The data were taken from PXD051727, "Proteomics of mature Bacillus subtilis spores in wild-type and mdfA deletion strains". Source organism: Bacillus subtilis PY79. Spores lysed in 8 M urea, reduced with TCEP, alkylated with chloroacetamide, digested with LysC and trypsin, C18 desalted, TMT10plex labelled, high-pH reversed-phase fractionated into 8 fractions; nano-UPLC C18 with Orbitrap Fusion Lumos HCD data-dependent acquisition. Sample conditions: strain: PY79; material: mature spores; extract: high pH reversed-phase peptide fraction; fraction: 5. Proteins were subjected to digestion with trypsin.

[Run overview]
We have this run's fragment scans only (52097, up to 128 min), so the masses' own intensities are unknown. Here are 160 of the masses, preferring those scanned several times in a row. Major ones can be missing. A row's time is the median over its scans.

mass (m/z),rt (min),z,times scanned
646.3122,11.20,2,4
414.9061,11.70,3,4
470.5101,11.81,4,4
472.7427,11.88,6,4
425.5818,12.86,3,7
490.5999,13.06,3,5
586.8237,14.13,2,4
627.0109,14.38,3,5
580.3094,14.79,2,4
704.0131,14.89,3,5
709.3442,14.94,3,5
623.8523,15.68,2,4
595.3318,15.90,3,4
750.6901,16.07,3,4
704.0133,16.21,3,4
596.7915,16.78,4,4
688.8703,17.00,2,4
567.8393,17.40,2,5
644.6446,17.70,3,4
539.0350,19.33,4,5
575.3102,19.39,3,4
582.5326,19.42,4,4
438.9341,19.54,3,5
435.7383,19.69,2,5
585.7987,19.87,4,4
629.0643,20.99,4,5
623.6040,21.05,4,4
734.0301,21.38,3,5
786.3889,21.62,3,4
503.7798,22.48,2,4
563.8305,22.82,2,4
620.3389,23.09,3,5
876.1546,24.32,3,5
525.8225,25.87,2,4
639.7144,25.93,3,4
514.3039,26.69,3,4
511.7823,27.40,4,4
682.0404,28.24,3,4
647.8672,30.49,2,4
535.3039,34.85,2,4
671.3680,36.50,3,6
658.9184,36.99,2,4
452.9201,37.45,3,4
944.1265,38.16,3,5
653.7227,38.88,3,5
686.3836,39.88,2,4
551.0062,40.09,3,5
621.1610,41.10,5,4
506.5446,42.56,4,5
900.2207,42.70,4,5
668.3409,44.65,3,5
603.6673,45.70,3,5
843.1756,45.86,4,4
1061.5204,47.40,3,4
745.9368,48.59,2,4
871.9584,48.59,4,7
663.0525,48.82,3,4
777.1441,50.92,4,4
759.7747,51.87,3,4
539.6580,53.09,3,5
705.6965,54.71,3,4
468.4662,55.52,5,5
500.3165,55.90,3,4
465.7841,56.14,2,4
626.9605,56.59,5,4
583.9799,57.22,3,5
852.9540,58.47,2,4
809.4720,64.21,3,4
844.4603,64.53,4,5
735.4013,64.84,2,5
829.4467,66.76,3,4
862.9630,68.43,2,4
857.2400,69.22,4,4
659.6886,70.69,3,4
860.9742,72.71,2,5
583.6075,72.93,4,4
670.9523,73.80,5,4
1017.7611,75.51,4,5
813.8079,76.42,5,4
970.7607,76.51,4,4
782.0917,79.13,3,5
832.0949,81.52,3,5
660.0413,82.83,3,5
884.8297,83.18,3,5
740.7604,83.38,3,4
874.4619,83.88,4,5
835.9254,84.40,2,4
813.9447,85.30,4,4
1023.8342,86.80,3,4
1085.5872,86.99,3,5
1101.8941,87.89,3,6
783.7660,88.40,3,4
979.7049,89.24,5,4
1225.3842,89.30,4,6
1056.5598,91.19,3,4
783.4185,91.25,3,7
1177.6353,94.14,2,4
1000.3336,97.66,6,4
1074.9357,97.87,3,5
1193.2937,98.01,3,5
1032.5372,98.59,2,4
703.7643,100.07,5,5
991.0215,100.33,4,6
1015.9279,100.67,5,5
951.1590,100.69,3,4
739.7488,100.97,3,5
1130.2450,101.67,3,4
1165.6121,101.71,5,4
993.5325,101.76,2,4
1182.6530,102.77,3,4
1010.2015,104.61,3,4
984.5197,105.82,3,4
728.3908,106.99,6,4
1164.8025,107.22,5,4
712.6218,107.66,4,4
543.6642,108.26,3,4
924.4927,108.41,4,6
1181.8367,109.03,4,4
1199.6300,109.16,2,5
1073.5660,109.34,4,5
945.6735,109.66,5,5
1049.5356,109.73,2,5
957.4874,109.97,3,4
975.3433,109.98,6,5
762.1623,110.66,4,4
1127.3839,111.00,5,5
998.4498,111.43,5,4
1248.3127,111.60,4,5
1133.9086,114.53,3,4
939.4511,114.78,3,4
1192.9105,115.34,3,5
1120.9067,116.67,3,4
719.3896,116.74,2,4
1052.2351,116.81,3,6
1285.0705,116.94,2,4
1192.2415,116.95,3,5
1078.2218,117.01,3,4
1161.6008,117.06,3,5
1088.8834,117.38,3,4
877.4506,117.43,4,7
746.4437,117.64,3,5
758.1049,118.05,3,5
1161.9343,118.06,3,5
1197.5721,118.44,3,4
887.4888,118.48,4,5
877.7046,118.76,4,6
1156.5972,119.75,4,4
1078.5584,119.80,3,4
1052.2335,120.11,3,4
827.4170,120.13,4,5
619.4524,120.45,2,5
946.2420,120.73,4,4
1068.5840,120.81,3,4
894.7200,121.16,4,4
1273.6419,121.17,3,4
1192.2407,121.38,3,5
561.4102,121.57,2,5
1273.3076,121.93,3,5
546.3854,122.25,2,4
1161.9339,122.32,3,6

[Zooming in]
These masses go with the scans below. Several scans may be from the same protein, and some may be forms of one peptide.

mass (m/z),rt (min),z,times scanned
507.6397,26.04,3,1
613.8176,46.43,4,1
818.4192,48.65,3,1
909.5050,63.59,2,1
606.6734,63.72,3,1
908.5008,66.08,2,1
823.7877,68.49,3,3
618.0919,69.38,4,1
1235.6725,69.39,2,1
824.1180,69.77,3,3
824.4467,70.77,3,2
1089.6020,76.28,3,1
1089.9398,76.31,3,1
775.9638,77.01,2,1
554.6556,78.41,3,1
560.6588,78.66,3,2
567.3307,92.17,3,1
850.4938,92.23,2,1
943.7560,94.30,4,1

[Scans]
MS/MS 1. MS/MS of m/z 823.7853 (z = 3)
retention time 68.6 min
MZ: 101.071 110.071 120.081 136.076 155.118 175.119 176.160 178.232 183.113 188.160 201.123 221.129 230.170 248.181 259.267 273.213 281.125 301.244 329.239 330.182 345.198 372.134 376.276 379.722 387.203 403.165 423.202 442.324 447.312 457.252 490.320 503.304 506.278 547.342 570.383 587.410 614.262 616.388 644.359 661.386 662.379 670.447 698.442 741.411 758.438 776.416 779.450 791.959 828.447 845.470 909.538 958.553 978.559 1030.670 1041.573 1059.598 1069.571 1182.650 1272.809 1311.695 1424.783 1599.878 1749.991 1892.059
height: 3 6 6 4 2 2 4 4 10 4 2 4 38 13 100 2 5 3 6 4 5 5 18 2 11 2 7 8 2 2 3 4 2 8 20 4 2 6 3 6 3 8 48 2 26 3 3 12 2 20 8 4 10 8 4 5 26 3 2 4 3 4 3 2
Peptide: [TMT6plex]-VLQQPNC[Carbamidomethyl]LEVTISPNGNK[TMT6plex]
Certainty: 90%
Source protein: Spore coat protein E (cotE, P14016)
Annotation: 376.28: y1, 490.32: y2, 547.34: y3, 661.39: y4, 758.44: y5, 379.72: y5 2+, 845.47: y6, 958.55: y7, 1059.60: y8, 644.36: y10 2+, 329.24: b1, 442.32: b2, 570.38: b3, 698.44: b4, 909.54: b6, 1069.57: b7, 1182.65: b8, 1311.70: b9, 741.41: y5-NH3, 828.45: y6-NH3, 301.24: a1, 670.45: a4, 1041.57: a7, 183.11: int VT-H2O, 201.12: int VT, 372.13: int PNC[Carbamidomethyl], 403.17: int C[Carbamidomethyl]LE, 614.26: int PNC[Carbamidomethyl]LE, 101.07: Q immonium, 230.17: tag ion

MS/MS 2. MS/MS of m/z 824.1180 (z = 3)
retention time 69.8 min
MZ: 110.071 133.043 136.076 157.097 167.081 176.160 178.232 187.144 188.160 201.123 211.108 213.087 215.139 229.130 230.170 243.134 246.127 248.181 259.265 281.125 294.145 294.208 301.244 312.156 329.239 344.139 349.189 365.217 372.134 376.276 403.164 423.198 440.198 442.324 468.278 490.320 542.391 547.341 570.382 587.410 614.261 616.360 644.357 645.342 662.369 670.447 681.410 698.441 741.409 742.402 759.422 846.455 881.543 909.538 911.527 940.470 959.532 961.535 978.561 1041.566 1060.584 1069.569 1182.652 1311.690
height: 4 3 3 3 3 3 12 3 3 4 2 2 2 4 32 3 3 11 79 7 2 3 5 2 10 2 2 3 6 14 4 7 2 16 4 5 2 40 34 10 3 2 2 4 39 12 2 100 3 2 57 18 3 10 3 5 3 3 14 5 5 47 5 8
Compared with scan 1, this peptide measures about 1.00 Da heavier. Shared peaks include that scan's b4, b6, b7, b8, b9, y1, y2 and y3. Moved by the same mass: scan 1's y4 to 662.37, y5 to 759.42, y6 to 846.46, y7 to 959.53, y8 to 1060.58.
Peptide: [TMT6plex]-VLQQPNC[Carbamidomethyl]LEVTISPN[Deamidated]GNK[TMT6plex]
Certainty: 99%
Source protein: Spore coat protein E (cotE, P14016)
Annotation: 376.28: y1, 490.32: y2, 547.34: y3, 662.37: y4, 759.42: y5, 846.46: y6, 959.53: y7, 1060.58: y8, 329.24: b1, 442.32: b2, 570.38: b3, 698.44: b4, 909.54: b6, 1069.57: b7, 1182.65: b8, 1311.69: b9, 644.36: y4-H2O, 645.34: y4-NH3, 742.40: y5-NH3, 681.41: b4-NH3, 301.24: a1, 542.39: a3, 670.45: a4, 881.54: a6, 1041.57: a7, 187.14: int TI-CO, 201.12: int VT, 213.09: int PN[Deamidated], 215.14: int TI, 243.13: int LE, 372.13: int PNC[Carbamidomethyl], 403.16: int C[Carbamidomethyl]LE, 614.26: int PNC[Carbamidomethyl]LE, 133.04: C(cam) immonium, 230.17: tag ion

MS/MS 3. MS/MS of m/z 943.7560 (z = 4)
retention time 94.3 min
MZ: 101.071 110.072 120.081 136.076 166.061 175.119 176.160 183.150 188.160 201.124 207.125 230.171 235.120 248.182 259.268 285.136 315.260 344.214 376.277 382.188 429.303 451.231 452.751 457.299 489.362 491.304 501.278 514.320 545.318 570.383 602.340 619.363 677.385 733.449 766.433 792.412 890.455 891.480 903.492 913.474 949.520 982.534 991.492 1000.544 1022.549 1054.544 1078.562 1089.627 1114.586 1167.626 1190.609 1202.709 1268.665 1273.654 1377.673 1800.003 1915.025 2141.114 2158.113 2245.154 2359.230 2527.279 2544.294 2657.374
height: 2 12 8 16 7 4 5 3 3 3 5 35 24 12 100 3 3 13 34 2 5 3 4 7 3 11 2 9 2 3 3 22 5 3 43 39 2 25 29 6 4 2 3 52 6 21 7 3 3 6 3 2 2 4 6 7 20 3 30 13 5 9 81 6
Peptide: [TMT6plex]-NIGYDVYLTSSK[TMT6plex]DQDSLADIIPHFQDK[TMT6plex] as its M+2 isotope
Certainty: 99%
Source protein: Small ribosomal subunit biogenesis GTPase RsgA (rsgA, O34530)
Annotation: 376.28: y1, 491.30: y2, 619.36: y3, 766.43: y4, 903.49: y5, 1000.54: y6, 344.21: b1, 457.30: b2, 514.32: b3, 677.39: b4, 792.41: b5, 891.48: b6, 1054.54: b7, 1167.63: b8, 1268.67: b9, 1800.00: b12, 1915.03: b13, 2158.11: b15, 2245.15: b16, 2544.29: b19, 2657.37: b20, 602.34: y3-NH3, 982.53: y6-H2O, 2527.28: b19-NH3, 429.30: a2, 201.12: int SL, 207.13: int PH-CO, 235.12: int PH, 285.14: int HF, 382.19: int PHF, 101.07: Q immonium, 110.07: H immonium, 120.08: F immonium, 136.08: Y immonium, 230.17: tag ion

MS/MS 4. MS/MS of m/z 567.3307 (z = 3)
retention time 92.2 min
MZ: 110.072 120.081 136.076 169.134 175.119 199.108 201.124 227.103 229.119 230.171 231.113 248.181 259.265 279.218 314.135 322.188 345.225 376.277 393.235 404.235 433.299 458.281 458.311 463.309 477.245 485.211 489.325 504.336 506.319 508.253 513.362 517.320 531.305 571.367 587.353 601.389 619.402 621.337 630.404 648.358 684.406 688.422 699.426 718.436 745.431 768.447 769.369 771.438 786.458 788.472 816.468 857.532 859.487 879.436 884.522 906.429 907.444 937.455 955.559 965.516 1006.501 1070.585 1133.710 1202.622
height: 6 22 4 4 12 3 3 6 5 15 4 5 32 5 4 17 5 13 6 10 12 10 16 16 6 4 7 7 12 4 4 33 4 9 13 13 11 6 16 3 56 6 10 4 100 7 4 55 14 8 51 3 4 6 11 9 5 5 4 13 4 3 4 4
Peptide: [TMT6plex]-SSLLN[Deamidated]AISPELGLR
Certainty: 99%
Source protein: Small ribosomal subunit biogenesis GTPase RsgA (rsgA, O34530)
Annotation: 175.12: y1, 345.23: y3, 458.31: y4, 587.35: y5, 684.41: y6, 771.44: y7, 884.52: y8, 955.56: y9, 1070.59: y10, 404.24: b2, 517.32: b3, 630.40: b4, 745.43: b5, 816.47: b6, 489.33: a3, 788.47: a6, 199.11: int PE-CO, 201.12: int SL, 227.10: int PE, 229.12: int LN[Deamidated], 314.14: int SPE, 230.17: tag ion

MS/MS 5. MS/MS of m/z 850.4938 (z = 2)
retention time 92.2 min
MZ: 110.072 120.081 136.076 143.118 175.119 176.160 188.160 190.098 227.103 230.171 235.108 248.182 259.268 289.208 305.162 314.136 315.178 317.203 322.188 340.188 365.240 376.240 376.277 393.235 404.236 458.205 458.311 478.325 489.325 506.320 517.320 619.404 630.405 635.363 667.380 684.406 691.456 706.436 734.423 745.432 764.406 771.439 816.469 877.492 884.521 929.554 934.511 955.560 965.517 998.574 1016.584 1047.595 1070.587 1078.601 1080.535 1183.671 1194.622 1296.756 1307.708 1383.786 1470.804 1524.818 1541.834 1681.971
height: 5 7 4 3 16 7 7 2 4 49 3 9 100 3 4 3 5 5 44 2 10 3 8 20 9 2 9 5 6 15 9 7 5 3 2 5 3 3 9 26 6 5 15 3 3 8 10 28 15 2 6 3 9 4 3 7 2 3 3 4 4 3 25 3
Same neutral mass as scan 4, at another charge and at about the same time. The peaks in common include scan 4's b6, y1, y4, y6, y7, y8, y9 and y10.
Peptide: [TMT6plex]-SSLLN[Deamidated]AISPELGLR
Certainty: 99%
Source protein: Small ribosomal subunit biogenesis GTPase RsgA (rsgA, O34530)
Annotation: 175.12: y1, 458.31: y4, 684.41: y6, 771.44: y7, 884.52: y8, 955.56: y9, 1070.59: y10, 1183.67: y11, 1296.76: y12, 1383.79: y13, 317.20: b1, 404.24: b2, 517.32: b3, 630.41: b4, 745.43: b5, 816.47: b6, 929.55: b7, 1016.58: b8, 667.38: y6-NH3, 998.57: b8-H2O, 289.21: a1, 376.24: a2, 489.33: a3, 314.14: int SPE, 340.19: int PEL, 230.17: tag ion

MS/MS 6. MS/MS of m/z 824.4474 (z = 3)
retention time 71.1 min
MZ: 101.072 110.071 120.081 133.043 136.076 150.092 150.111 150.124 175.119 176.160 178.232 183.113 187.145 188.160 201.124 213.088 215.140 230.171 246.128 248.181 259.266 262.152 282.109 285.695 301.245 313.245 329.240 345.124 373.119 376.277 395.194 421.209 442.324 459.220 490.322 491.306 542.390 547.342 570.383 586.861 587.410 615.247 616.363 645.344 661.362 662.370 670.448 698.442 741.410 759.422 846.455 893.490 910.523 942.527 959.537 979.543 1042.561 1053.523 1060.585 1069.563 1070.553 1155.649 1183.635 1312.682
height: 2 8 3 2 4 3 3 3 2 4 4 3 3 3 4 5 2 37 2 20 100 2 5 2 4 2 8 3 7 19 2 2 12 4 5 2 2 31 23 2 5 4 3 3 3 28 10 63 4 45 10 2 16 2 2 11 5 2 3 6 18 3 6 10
Relative to scan 2, this peptide measures about 0.99 Da heavier. The peaks in common include that scan's y1, y2, y3, y4, y5, y6, y7 and y8. Moved by the same mass: scan 2's b6 to 910.52, b7 to 1070.55, b8 to 1183.64, b9 to 1312.68.
Peptide: [TMT6plex]-VLQQPN[Deamidated]C[Carbamidomethyl]LEVTISPN[Deamidated]GNK[TMT6plex]
Certainty: 99%
Source protein: Spore coat protein E (cotE, P14016)
Annotation: 376.28: y1, 490.32: y2, 547.34: y3, 662.37: y4, 759.42: y5, 846.46: y6, 959.54: y7, 1060.59: y8, 329.24: b1, 442.32: b2, 570.38: b3, 698.44: b4, 910.52: b6, 1070.55: b7, 1183.64: b8, 1312.68: b9, 645.34: y4-NH3, 893.49: b6-NH3, 1053.52: b7-NH3, 301.25: a1, 542.39: a3, 670.45: a4, 1042.56: a7, 1155.65: a8, 183.11: int VT-H2O, 187.15: int TI-CO, 201.12: int VT, 213.09: int PN[Deamidated], 215.14: int TI, 373.12: int PN[Deamidated]C[Carbamidomethyl], 615.25: int PN[Deamidated]C[Carbamidomethyl]LE, 101.07: Q immonium, 133.04: C(cam) immonium, 230.17: tag ion

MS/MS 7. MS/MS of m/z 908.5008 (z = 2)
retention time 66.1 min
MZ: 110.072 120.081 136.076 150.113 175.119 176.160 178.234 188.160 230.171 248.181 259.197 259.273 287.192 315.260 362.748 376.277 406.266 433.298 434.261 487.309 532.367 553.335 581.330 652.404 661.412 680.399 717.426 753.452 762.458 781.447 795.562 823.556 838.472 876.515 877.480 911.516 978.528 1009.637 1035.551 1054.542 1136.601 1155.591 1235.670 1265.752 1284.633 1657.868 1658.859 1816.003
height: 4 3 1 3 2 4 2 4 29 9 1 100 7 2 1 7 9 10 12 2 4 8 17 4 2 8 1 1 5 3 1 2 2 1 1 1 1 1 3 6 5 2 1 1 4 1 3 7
Peptide: [TMT6plex]-GFFVTGTDTEVGK[TMT6plex]
Certainty: 99%
Source protein: ATP-dependent dethiobiotin synthetase BioD (bioD, P53558)
Annotation: 376.28: y1, 433.30: y2, 532.37: y3, 661.41: y4, 762.46: y5, 877.48: y6, 978.53: y7, 1035.55: y8, 1136.60: y9, 1235.67: y10, 287.19: b1, 434.26: b2, 581.33: b3, 680.40: b4, 781.45: b5, 838.47: b6, 1054.54: b8, 1155.59: b9, 1284.63: b10, 259.20: a1, 406.27: a2, 553.34: a3, 652.40: a4, 753.45: a5, 1816.00: precursor, 120.08: F immonium, 230.17: tag ion

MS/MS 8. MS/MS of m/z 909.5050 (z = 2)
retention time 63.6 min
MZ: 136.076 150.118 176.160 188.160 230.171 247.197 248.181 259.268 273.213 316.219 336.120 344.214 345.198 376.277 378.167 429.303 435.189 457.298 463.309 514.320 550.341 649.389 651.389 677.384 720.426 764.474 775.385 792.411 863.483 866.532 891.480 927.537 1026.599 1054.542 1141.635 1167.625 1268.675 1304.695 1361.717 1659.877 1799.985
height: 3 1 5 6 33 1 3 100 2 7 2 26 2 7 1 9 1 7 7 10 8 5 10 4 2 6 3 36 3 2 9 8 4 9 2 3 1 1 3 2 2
Peptide: [TMT6plex]-NIGYDVYLTSSK[TMT6plex]
Certainty: 99%
Source protein: Small ribosomal subunit biogenesis GTPase RsgA (rsgA, O34530)
Annotation: 376.28: y1, 463.31: y2, 550.34: y3, 651.39: y4, 764.47: y5, 927.54: y6, 1026.60: y7, 1141.64: y8, 1304.70: y9, 1361.72: y10, 344.21: b1, 457.30: b2, 514.32: b3, 677.38: b4, 792.41: b5, 891.48: b6, 1054.54: b7, 1167.63: b8, 1268.68: b9, 775.39: b5-NH3, 316.22: a1, 429.30: a2, 649.39: a4, 863.48: a6, 336.12: int GYD, 378.17: int YDV, 435.19: int GYDV, 136.08: Y immonium, 230.17: tag ion

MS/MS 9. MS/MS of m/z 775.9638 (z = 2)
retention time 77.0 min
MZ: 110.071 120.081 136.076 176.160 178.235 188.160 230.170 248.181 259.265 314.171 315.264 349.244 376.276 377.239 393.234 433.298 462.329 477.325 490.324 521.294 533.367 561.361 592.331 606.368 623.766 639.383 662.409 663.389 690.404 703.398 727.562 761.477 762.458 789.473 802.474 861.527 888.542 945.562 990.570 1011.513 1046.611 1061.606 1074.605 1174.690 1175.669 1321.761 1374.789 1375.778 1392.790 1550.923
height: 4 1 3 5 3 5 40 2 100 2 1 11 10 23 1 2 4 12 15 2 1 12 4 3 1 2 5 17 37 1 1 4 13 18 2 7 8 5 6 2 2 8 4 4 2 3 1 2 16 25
Peptide: [TMT6plex]-FLAEVVGETK[TMT6plex]
Certainty: 99%
Source protein: Spore coat protein E (cotE, P14016)
Annotation: 376.28: y1, 477.33: y2, 606.37: y3, 663.39: y4, 762.46: y5, 861.53: y6, 990.57: y7, 1061.61: y8, 1174.69: y9, 377.24: b1, 490.32: b2, 561.36: b3, 690.40: b4, 789.47: b5, 888.54: b6, 945.56: b7, 1074.61: b8, 349.24: a1, 462.33: a2, 533.37: a3, 662.41: a4, 761.48: a5, 1046.61: a8, 1550.92: precursor, 314.17: int LAE, 120.08: F immonium, 230.17: tag ion

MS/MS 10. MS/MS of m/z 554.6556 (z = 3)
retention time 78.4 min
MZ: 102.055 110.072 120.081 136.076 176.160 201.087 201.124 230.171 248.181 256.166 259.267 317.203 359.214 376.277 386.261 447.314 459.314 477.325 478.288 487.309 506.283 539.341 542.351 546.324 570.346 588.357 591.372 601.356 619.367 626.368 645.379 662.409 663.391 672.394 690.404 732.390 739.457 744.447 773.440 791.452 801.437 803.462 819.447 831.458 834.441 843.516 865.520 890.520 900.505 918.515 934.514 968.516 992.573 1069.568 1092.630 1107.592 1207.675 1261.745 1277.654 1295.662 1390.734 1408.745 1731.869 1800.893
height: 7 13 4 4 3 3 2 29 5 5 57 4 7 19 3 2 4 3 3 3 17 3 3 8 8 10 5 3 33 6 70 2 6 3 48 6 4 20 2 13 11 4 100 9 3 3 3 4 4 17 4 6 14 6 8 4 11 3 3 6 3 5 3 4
Peptide: no peptide assigned

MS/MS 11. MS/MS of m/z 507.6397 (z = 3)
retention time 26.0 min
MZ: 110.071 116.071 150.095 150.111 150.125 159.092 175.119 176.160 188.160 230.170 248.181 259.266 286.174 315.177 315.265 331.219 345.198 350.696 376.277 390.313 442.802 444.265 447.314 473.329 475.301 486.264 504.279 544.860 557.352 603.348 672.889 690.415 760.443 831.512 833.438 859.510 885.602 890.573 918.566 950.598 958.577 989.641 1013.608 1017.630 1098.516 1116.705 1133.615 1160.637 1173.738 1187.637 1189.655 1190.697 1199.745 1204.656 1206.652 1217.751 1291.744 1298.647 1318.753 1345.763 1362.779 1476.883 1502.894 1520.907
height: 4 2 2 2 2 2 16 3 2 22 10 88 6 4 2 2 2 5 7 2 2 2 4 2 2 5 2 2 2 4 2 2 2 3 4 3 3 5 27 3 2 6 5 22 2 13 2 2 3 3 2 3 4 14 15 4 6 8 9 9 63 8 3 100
Peptide: [TMT6plex]-TK[TMT6plex]TEVVTER
Certainty: 99%
Source protein: Spore coat protein E (cotE, P14016)
Annotation: 175.12: y1, 504.28: y4, 603.35: y5, 833.44: y7, 1190.70: y8, 331.22: b1, 918.57: b4, 1017.63: b5, 1116.71: b6, 1217.75: b7, 486.26: y4-H2O, 1199.75: b7-H2O, 890.57: a4, 989.64: a5, 1520.91: precursor, 230.17: tag ion

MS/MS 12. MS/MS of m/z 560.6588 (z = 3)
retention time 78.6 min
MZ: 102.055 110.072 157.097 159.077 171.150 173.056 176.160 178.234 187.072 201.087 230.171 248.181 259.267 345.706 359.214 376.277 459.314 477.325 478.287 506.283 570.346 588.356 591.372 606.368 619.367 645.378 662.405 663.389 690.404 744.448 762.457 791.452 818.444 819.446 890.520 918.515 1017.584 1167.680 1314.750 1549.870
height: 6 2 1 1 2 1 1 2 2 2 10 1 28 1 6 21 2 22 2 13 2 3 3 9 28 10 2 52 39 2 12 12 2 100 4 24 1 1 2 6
Against scan 9, the neutral mass is about 129.04 Da heavier. Shared peaks include that scan's y1, y2, y3, y4 and y5. Moved by the same mass: that scan's b1 to 506.28 (b2 here), b2 to 619.37 (b3 here), b3 to 690.40 (b4 here), b4 to 819.45 (b5 here), b5 to 918.52 (b6 here).
Peptide: [TMT6plex]-EFLAEVVGETK[TMT6plex]
Certainty: 99%
Source protein: Spore coat protein E (cotE, P14016)
Annotation: 376.28: y1, 477.33: y2, 606.37: y3, 663.39: y4, 762.46: y5, 359.21: b1, 506.28: b2, 619.37: b3, 690.40: b4, 819.45: b5, 918.52: b6, 1017.58: b7, 459.31: y2-H2O, 588.36: y3-H2O, 645.38: y4-H2O, 744.45: y5-H2O, 478.29: a2, 591.37: a3, 662.41: a4, 791.45: a5, 890.52: a6, 157.10: int VG, 159.08: int GE-CO, 187.07: int GE, 201.09: int AE, 102.06: E immonium, 230.17: tag ion

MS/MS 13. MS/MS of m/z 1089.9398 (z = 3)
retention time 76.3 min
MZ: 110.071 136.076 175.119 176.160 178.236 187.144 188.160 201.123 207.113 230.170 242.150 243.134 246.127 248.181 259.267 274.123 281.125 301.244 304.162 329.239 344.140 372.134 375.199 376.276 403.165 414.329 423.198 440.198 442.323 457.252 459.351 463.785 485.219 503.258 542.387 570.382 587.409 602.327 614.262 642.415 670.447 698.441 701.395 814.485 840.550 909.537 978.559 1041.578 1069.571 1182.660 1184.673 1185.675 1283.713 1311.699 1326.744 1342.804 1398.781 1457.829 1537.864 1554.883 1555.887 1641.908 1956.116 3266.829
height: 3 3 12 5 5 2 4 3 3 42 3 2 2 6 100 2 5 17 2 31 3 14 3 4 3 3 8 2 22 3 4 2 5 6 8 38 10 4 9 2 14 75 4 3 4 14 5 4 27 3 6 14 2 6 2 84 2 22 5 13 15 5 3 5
Peptide: [TMT6plex]-VLQQPNC[Carbamidomethyl]LEVTISPN[Deamidated]GNK[TMT6plex]IVVQAER as its M+2 isotope
Certainty: 90%
Source protein: Spore coat protein E (cotE, P14016)
Annotation: 175.12: y1, 304.16: y2, 375.20: y3, 503.26: y4, 602.33: y5, 701.40: y6, 814.49: y7, 1342.80: y10, 1457.83: y11, 1554.88: y12, 1641.91: y13, 329.24: b1, 442.32: b2, 570.38: b3, 698.44: b4, 909.54: b6, 1069.57: b7, 1182.66: b8, 1311.70: b9, 1537.86: y12-NH3, 301.24: a1, 414.33: a2, 542.39: a3, 670.45: a4, 1041.58: a7, 201.12: int VT, 242.15: int LQ, 243.13: int LE, 246.13: int C[Carbamidomethyl]L-CO, 274.12: int C[Carbamidomethyl]L, 372.13: int PNC[Carbamidomethyl], 403.17: int C[Carbamidomethyl]LE, 485.22: int PNC[Carbamidomethyl]L, 614.26: int PNC[Carbamidomethyl]LE, 642.42: int GNK[TMT6plex]I, 230.17: tag ion, 1555.89: y12 isotope

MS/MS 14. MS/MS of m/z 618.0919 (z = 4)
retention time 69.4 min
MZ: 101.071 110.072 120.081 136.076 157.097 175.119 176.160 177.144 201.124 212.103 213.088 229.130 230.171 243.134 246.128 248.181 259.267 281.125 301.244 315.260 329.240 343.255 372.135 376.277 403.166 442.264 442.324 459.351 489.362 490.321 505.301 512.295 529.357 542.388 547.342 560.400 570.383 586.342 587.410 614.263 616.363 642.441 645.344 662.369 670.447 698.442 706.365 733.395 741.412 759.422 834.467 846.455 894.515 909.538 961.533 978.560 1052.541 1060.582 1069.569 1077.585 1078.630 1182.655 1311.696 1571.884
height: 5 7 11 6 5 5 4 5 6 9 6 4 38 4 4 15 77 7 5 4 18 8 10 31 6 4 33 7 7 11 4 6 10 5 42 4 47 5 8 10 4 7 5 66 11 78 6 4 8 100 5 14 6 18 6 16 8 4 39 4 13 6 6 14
The same neutral mass as scan 1, in a different charge state. Shared peaks include scan 1's b4, b6, b7, b8, b9, y1, y2 and y3.
Peptide: [TMT6plex]-VLQQPNC[Carbamidomethyl]LEVTISPNGNK[TMT6plex]
Certainty: 99%
Source protein: Spore coat protein E (cotE, P14016)
Annotation: 376.28: y1, 490.32: y2, 547.34: y3, 329.24: b1, 442.32: b2, 570.38: b3, 698.44: b4, 909.54: b6, 1069.57: b7, 1182.66: b8, 1311.70: b9, 741.41: y5-NH3, 1052.54: b7-NH3, 301.24: a1, 542.39: a3, 670.45: a4, 372.14: int PNC[Carbamidomethyl], 403.17: int C[Carbamidomethyl]LE, 614.26: int PNC[Carbamidomethyl]LE, 101.07: Q immonium, 230.17: tag ion

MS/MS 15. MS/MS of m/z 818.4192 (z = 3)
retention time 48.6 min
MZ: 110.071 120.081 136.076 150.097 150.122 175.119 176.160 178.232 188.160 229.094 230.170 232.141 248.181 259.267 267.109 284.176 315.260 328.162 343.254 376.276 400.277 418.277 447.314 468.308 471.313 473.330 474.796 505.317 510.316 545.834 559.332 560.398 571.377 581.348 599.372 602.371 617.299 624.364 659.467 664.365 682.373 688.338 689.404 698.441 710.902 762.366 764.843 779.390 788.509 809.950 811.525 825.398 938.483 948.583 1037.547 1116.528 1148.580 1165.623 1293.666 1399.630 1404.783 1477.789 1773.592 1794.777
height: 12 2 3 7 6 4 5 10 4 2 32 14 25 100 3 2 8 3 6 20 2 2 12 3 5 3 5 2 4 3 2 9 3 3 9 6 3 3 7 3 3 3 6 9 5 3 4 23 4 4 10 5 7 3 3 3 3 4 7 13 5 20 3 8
Peptide: [TMT6plex]-YRDN[Deamidated]NYLDDEHEVIAK[TMT6plex]
Certainty: 99%
Source protein: Spore coat protein E (cotE, P14016)
Annotation: 376.28: y1, 447.31: y2, 560.40: y3, 659.47: y4, 788.51: y5, 664.37: b3, 779.39: b4, 1399.63: b9, 764.84: b10 2+, 1794.78: b12, 762.37: b4-NH3, 110.07: H immonium, 136.08: Y immonium, 230.17: tag ion

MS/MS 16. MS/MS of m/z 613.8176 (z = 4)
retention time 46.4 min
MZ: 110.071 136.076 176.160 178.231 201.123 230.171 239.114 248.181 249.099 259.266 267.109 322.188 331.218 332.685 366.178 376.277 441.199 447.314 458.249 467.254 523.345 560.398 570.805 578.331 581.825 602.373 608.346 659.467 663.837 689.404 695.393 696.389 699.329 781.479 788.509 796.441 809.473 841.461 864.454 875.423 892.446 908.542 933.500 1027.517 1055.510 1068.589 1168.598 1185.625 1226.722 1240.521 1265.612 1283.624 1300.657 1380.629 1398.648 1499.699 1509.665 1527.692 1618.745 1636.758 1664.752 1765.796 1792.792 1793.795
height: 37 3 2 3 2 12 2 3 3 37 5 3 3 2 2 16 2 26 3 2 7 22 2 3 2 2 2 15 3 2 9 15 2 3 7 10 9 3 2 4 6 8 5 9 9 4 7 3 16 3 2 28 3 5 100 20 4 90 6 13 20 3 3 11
Compared with scan 15, this peptide measures about 0.99 Da lighter. The peaks in common include scan 15's y1, y2, y3, y4 and y5. Shifted by that mass: scan 15's b9 to 1398.65, b12 to 1793.80.
Peptide: [TMT6plex]-YRDNNYLDDEHEVIAK[TMT6plex]
Certainty: 99%
Source protein: Spore coat protein E (cotE, P14016)
Annotation: 376.28: y1, 447.31: y2, 560.40: y3, 659.47: y4, 788.51: y5, 332.69: b3 2+, 892.45: b5, 1055.51: b6, 1168.60: b7, 1283.62: b8, 1398.65: b9, 1527.69: b10, 1664.75: b11, 1793.80: b12, 908.54: y6-NH3, 875.42: b5-NH3, 1265.61: b8-H2O, 1380.63: b9-H2O, 864.45: a5, 1027.52: a6, 1499.70: a10, 1636.76: a11, 1765.80: a12, 239.11: int EH-CO, 249.10: int EH-H2O, 267.11: int EH, 366.18: int HEV, 110.07: H immonium, 136.08: Y immonium, 230.17: tag ion

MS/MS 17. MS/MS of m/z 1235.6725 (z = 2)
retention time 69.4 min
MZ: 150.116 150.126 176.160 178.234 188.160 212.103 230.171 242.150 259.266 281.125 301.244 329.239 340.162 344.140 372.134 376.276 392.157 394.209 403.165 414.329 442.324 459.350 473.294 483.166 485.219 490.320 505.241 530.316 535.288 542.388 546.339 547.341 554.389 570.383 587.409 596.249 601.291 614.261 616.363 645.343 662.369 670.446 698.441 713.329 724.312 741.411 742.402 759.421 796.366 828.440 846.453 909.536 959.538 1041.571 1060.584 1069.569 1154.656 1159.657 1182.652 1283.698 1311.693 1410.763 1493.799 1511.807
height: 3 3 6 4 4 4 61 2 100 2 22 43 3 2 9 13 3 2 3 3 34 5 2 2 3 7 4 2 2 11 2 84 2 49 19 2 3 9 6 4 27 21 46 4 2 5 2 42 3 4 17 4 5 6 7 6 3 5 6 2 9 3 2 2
The same neutral mass as scan 2, at another charge and at about the same time. Recurring here: that scan's y1, y2, y3, y4, y5, y6, y7 and y8.
Peptide: [TMT6plex]-VLQQPNC[Carbamidomethyl]LEVTISPN[Deamidated]GNK[TMT6plex]
Certainty: 99%
Source protein: Spore coat protein E (cotE, P14016)
Annotation: 376.28: y1, 490.32: y2, 547.34: y3, 662.37: y4, 759.42: y5, 846.45: y6, 959.54: y7, 1060.58: y8, 1159.66: y9, 329.24: b1, 442.32: b2, 570.38: b3, 698.44: b4, 909.54: b6, 1069.57: b7, 1182.65: b8, 1311.69: b9, 1410.76: b10, 1511.81: b11, 473.29: y2-NH3, 530.32: y3-NH3, 645.34: y4-NH3, 742.40: y5-NH3, 828.44: y6-H2O, 1493.80: b11-H2O, 301.24: a1, 414.33: a2, 542.39: a3, 670.45: a4, 1041.57: a7, 1154.66: a8, 1283.70: a9, 212.10: int PN, 242.15: int LQ, 340.16: int QPN, 372.13: int PNC[Carbamidomethyl], 403.17: int C[Carbamidomethyl]LE, 485.22: int PNC[Carbamidomethyl]L, 614.26: int PNC[Carbamidomethyl]LE, 713.33: int PNC[Carbamidomethyl]LEV, 230.17: tag ion

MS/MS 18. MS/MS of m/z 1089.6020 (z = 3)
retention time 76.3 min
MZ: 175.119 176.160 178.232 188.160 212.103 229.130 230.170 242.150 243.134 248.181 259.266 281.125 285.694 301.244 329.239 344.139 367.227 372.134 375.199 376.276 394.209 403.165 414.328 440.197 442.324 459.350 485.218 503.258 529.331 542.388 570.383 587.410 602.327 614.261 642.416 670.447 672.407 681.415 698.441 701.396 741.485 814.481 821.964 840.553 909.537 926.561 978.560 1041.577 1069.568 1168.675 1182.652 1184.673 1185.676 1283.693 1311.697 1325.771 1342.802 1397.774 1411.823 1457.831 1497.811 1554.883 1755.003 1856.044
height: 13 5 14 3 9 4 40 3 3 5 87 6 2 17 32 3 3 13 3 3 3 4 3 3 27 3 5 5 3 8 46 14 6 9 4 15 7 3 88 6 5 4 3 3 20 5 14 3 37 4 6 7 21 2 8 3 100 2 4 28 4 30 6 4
Peptide: [TMT6plex]-VLQQPNC[Carbamidomethyl]LEVTISPN[Deamidated]GNK[TMT6plex]IVVQAER as its M+1 isotope
Certainty: 90%
Source protein: Spore coat protein E (cotE, P14016)
Annotation: 175.12: y1, 375.20: y3, 503.26: y4, 602.33: y5, 701.40: y6, 814.48: y7, 1342.80: y10, 1457.83: y11, 1554.88: y12, 1755.00: y14, 1856.04: y15, 329.24: b1, 442.32: b2, 570.38: b3, 698.44: b4, 909.54: b6, 1069.57: b7, 1182.65: b8, 1311.70: b9, 1325.77: y10-NH3, 681.42: b4-NH3, 301.24: a1, 414.33: a2, 542.39: a3, 670.45: a4, 1041.58: a7, 1283.69: a9, 212.10: int PN, 242.15: int LQ, 243.13: int LE, 372.13: int PNC[Carbamidomethyl], 403.17: int C[Carbamidomethyl]LE, 485.22: int PNC[Carbamidomethyl]L, 529.33: int GNK[TMT6plex], 614.26: int PNC[Carbamidomethyl]LE, 642.42: int GNK[TMT6plex]I, 230.17: tag ion

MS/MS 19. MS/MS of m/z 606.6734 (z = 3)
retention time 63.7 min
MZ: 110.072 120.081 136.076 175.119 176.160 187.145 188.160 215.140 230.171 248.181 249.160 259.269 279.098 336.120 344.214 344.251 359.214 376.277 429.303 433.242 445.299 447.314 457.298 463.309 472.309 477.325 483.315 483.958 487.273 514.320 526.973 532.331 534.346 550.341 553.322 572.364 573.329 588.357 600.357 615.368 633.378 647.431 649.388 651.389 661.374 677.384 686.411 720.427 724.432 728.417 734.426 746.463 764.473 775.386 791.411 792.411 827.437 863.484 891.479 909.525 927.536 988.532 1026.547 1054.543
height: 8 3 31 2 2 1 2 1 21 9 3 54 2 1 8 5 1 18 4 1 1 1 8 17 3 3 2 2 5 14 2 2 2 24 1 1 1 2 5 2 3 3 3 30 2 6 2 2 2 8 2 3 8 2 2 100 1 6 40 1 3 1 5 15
The same neutral mass as scan 8, in a different charge state and at about the same time. Shared peaks include that scan's b6, b7, y1, y2, y3, y4, y5 and y6.
Peptide: [TMT6plex]-NIGYDVYLTSSK[TMT6plex]
Certainty: 99%
Source protein: Small ribosomal subunit biogenesis GTPase RsgA (rsgA, O34530)
Annotation: 376.28: y1, 463.31: y2, 550.34: y3, 651.39: y4, 764.47: y5, 927.54: y6, 344.21: b1, 457.30: b2, 514.32: b3, 677.38: b4, 792.41: b5, 891.48: b6, 1054.54: b7, 445.30: y2-H2O, 532.33: y3-H2O, 633.38: y4-H2O, 746.46: y5-H2O, 909.53: y6-H2O, 775.39: b5-NH3, 429.30: a2, 649.39: a4, 863.48: a6, 1026.55: a7, 187.15: int LT-CO, 215.14: int LT, 279.10: int YD, 336.12: int GYD, 136.08: Y immonium, 230.17: tag ion

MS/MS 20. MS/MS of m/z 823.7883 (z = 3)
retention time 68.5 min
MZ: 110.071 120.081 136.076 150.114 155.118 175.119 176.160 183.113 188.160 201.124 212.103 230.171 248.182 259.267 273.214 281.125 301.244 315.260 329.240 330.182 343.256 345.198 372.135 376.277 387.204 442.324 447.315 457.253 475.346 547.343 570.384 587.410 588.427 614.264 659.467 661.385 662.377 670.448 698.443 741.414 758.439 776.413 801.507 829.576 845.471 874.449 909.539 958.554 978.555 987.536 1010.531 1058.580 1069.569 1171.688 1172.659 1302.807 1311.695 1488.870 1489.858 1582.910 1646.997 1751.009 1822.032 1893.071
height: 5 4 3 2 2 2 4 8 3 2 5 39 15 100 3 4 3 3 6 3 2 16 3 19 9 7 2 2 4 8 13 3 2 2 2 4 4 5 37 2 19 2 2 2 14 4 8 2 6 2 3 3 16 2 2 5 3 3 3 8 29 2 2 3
Same neutral mass as scan 14, in a different charge state. The peaks in common include scan 14's b2, b3, b4, b6, b7, b9, y1 and y3.
Peptide: [TMT6plex]-VLQQPNC[Carbamidomethyl]LEVTISPNGNK[TMT6plex]
Certainty: 99%
Source protein: Spore coat protein E (cotE, P14016)
Annotation: 376.28: y1, 547.34: y3, 661.39: y4, 758.44: y5, 845.47: y6, 958.55: y7, 329.24: b1, 442.32: b2, 570.38: b3, 698.44: b4, 909.54: b6, 1069.57: b7, 1311.70: b9, 741.41: y5-NH3, 301.24: a1, 670.45: a4, 372.14: int PNC[Carbamidomethyl], 614.26: int PNC[Carbamidomethyl]LE, 230.17: tag ion

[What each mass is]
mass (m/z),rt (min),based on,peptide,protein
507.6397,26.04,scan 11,[TMT6plex]-TK[TMT6plex]TEVVTER,cotE
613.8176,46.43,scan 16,[TMT6plex]-YRDNNYLDDEHEVIAK[TMT6plex],cotE
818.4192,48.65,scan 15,[TMT6plex]-YRDN[Deamidated]NYLDDEHEVIAK[TMT6plex],cotE
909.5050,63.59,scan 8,[TMT6plex]-NIGYDVYLTSSK[TMT6plex],rsgA
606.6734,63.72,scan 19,[TMT6plex]-NIGYDVYLTSSK[TMT6plex],rsgA
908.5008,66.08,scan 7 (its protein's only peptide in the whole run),[TMT6plex]-GFFVTGTDTEVGK[TMT6plex],bioD (rests on one peptide)
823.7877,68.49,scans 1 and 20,[TMT6plex]-VLQQPNC[Carbamidomethyl]LEVTISPNGNK[TMT6plex],cotE
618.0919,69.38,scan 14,[TMT6plex]-VLQQPNC[Carbamidomethyl]LEVTISPNGNK[TMT6plex],cotE
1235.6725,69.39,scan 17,[TMT6plex]-VLQQPNC[Carbamidomethyl]LEVTISPN[Deamidated]GNK[TMT6plex],cotE
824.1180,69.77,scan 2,[TMT6plex]-VLQQPNC[Carbamidomethyl]LEVTISPN[Deamidated]GNK[TMT6plex],cotE
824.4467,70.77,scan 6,[TMT6plex]-VLQQPN[Deamidated]C[Carbamidomethyl]LEVTISPN[Deamidated]GNK[TMT6plex],cotE
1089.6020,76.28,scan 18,[TMT6plex]-VLQQPNC[Carbamidomethyl]LEVTISPN[Deamidated]GNK[TMT6plex]IVVQAER as its M+1 isotope,cotE
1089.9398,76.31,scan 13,[TMT6plex]-VLQQPNC[Carbamidomethyl]LEVTISPN[Deamidated]GNK[TMT6plex]IVVQAER as its M+2 isotope,cotE
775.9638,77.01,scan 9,[TMT6plex]-FLAEVVGETK[TMT6plex],cotE
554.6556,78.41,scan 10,not assigned,-
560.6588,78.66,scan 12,[TMT6plex]-EFLAEVVGETK[TMT6plex],cotE
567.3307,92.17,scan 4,[TMT6plex]-SSLLN[Deamidated]AISPELGLR,rsgA
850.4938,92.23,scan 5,[TMT6plex]-SSLLN[Deamidated]AISPELGLR,rsgA
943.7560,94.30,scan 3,[TMT6plex]-NIGYDVYLTSSK[TMT6plex]DQDSLADIIPHFQDK[TMT6plex] as its M+2 isotope,rsgA

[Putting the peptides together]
- Scans 1, 2, 6, 9, 11, 12, 13, 14, 15, 16, 17, 18 and 20: 6 peptides of Spore coat protein E (cotE, P14016). These scans cover residues 72-80 and 91-142 of its 181 residues.
- Scans 3, 4, 5, 8 and 19: 3 peptides of Small ribosomal subunit biogenesis GTPase RsgA (rsgA, O34530). These scans cover residues 139-165 and 178-191 of its 298 residues.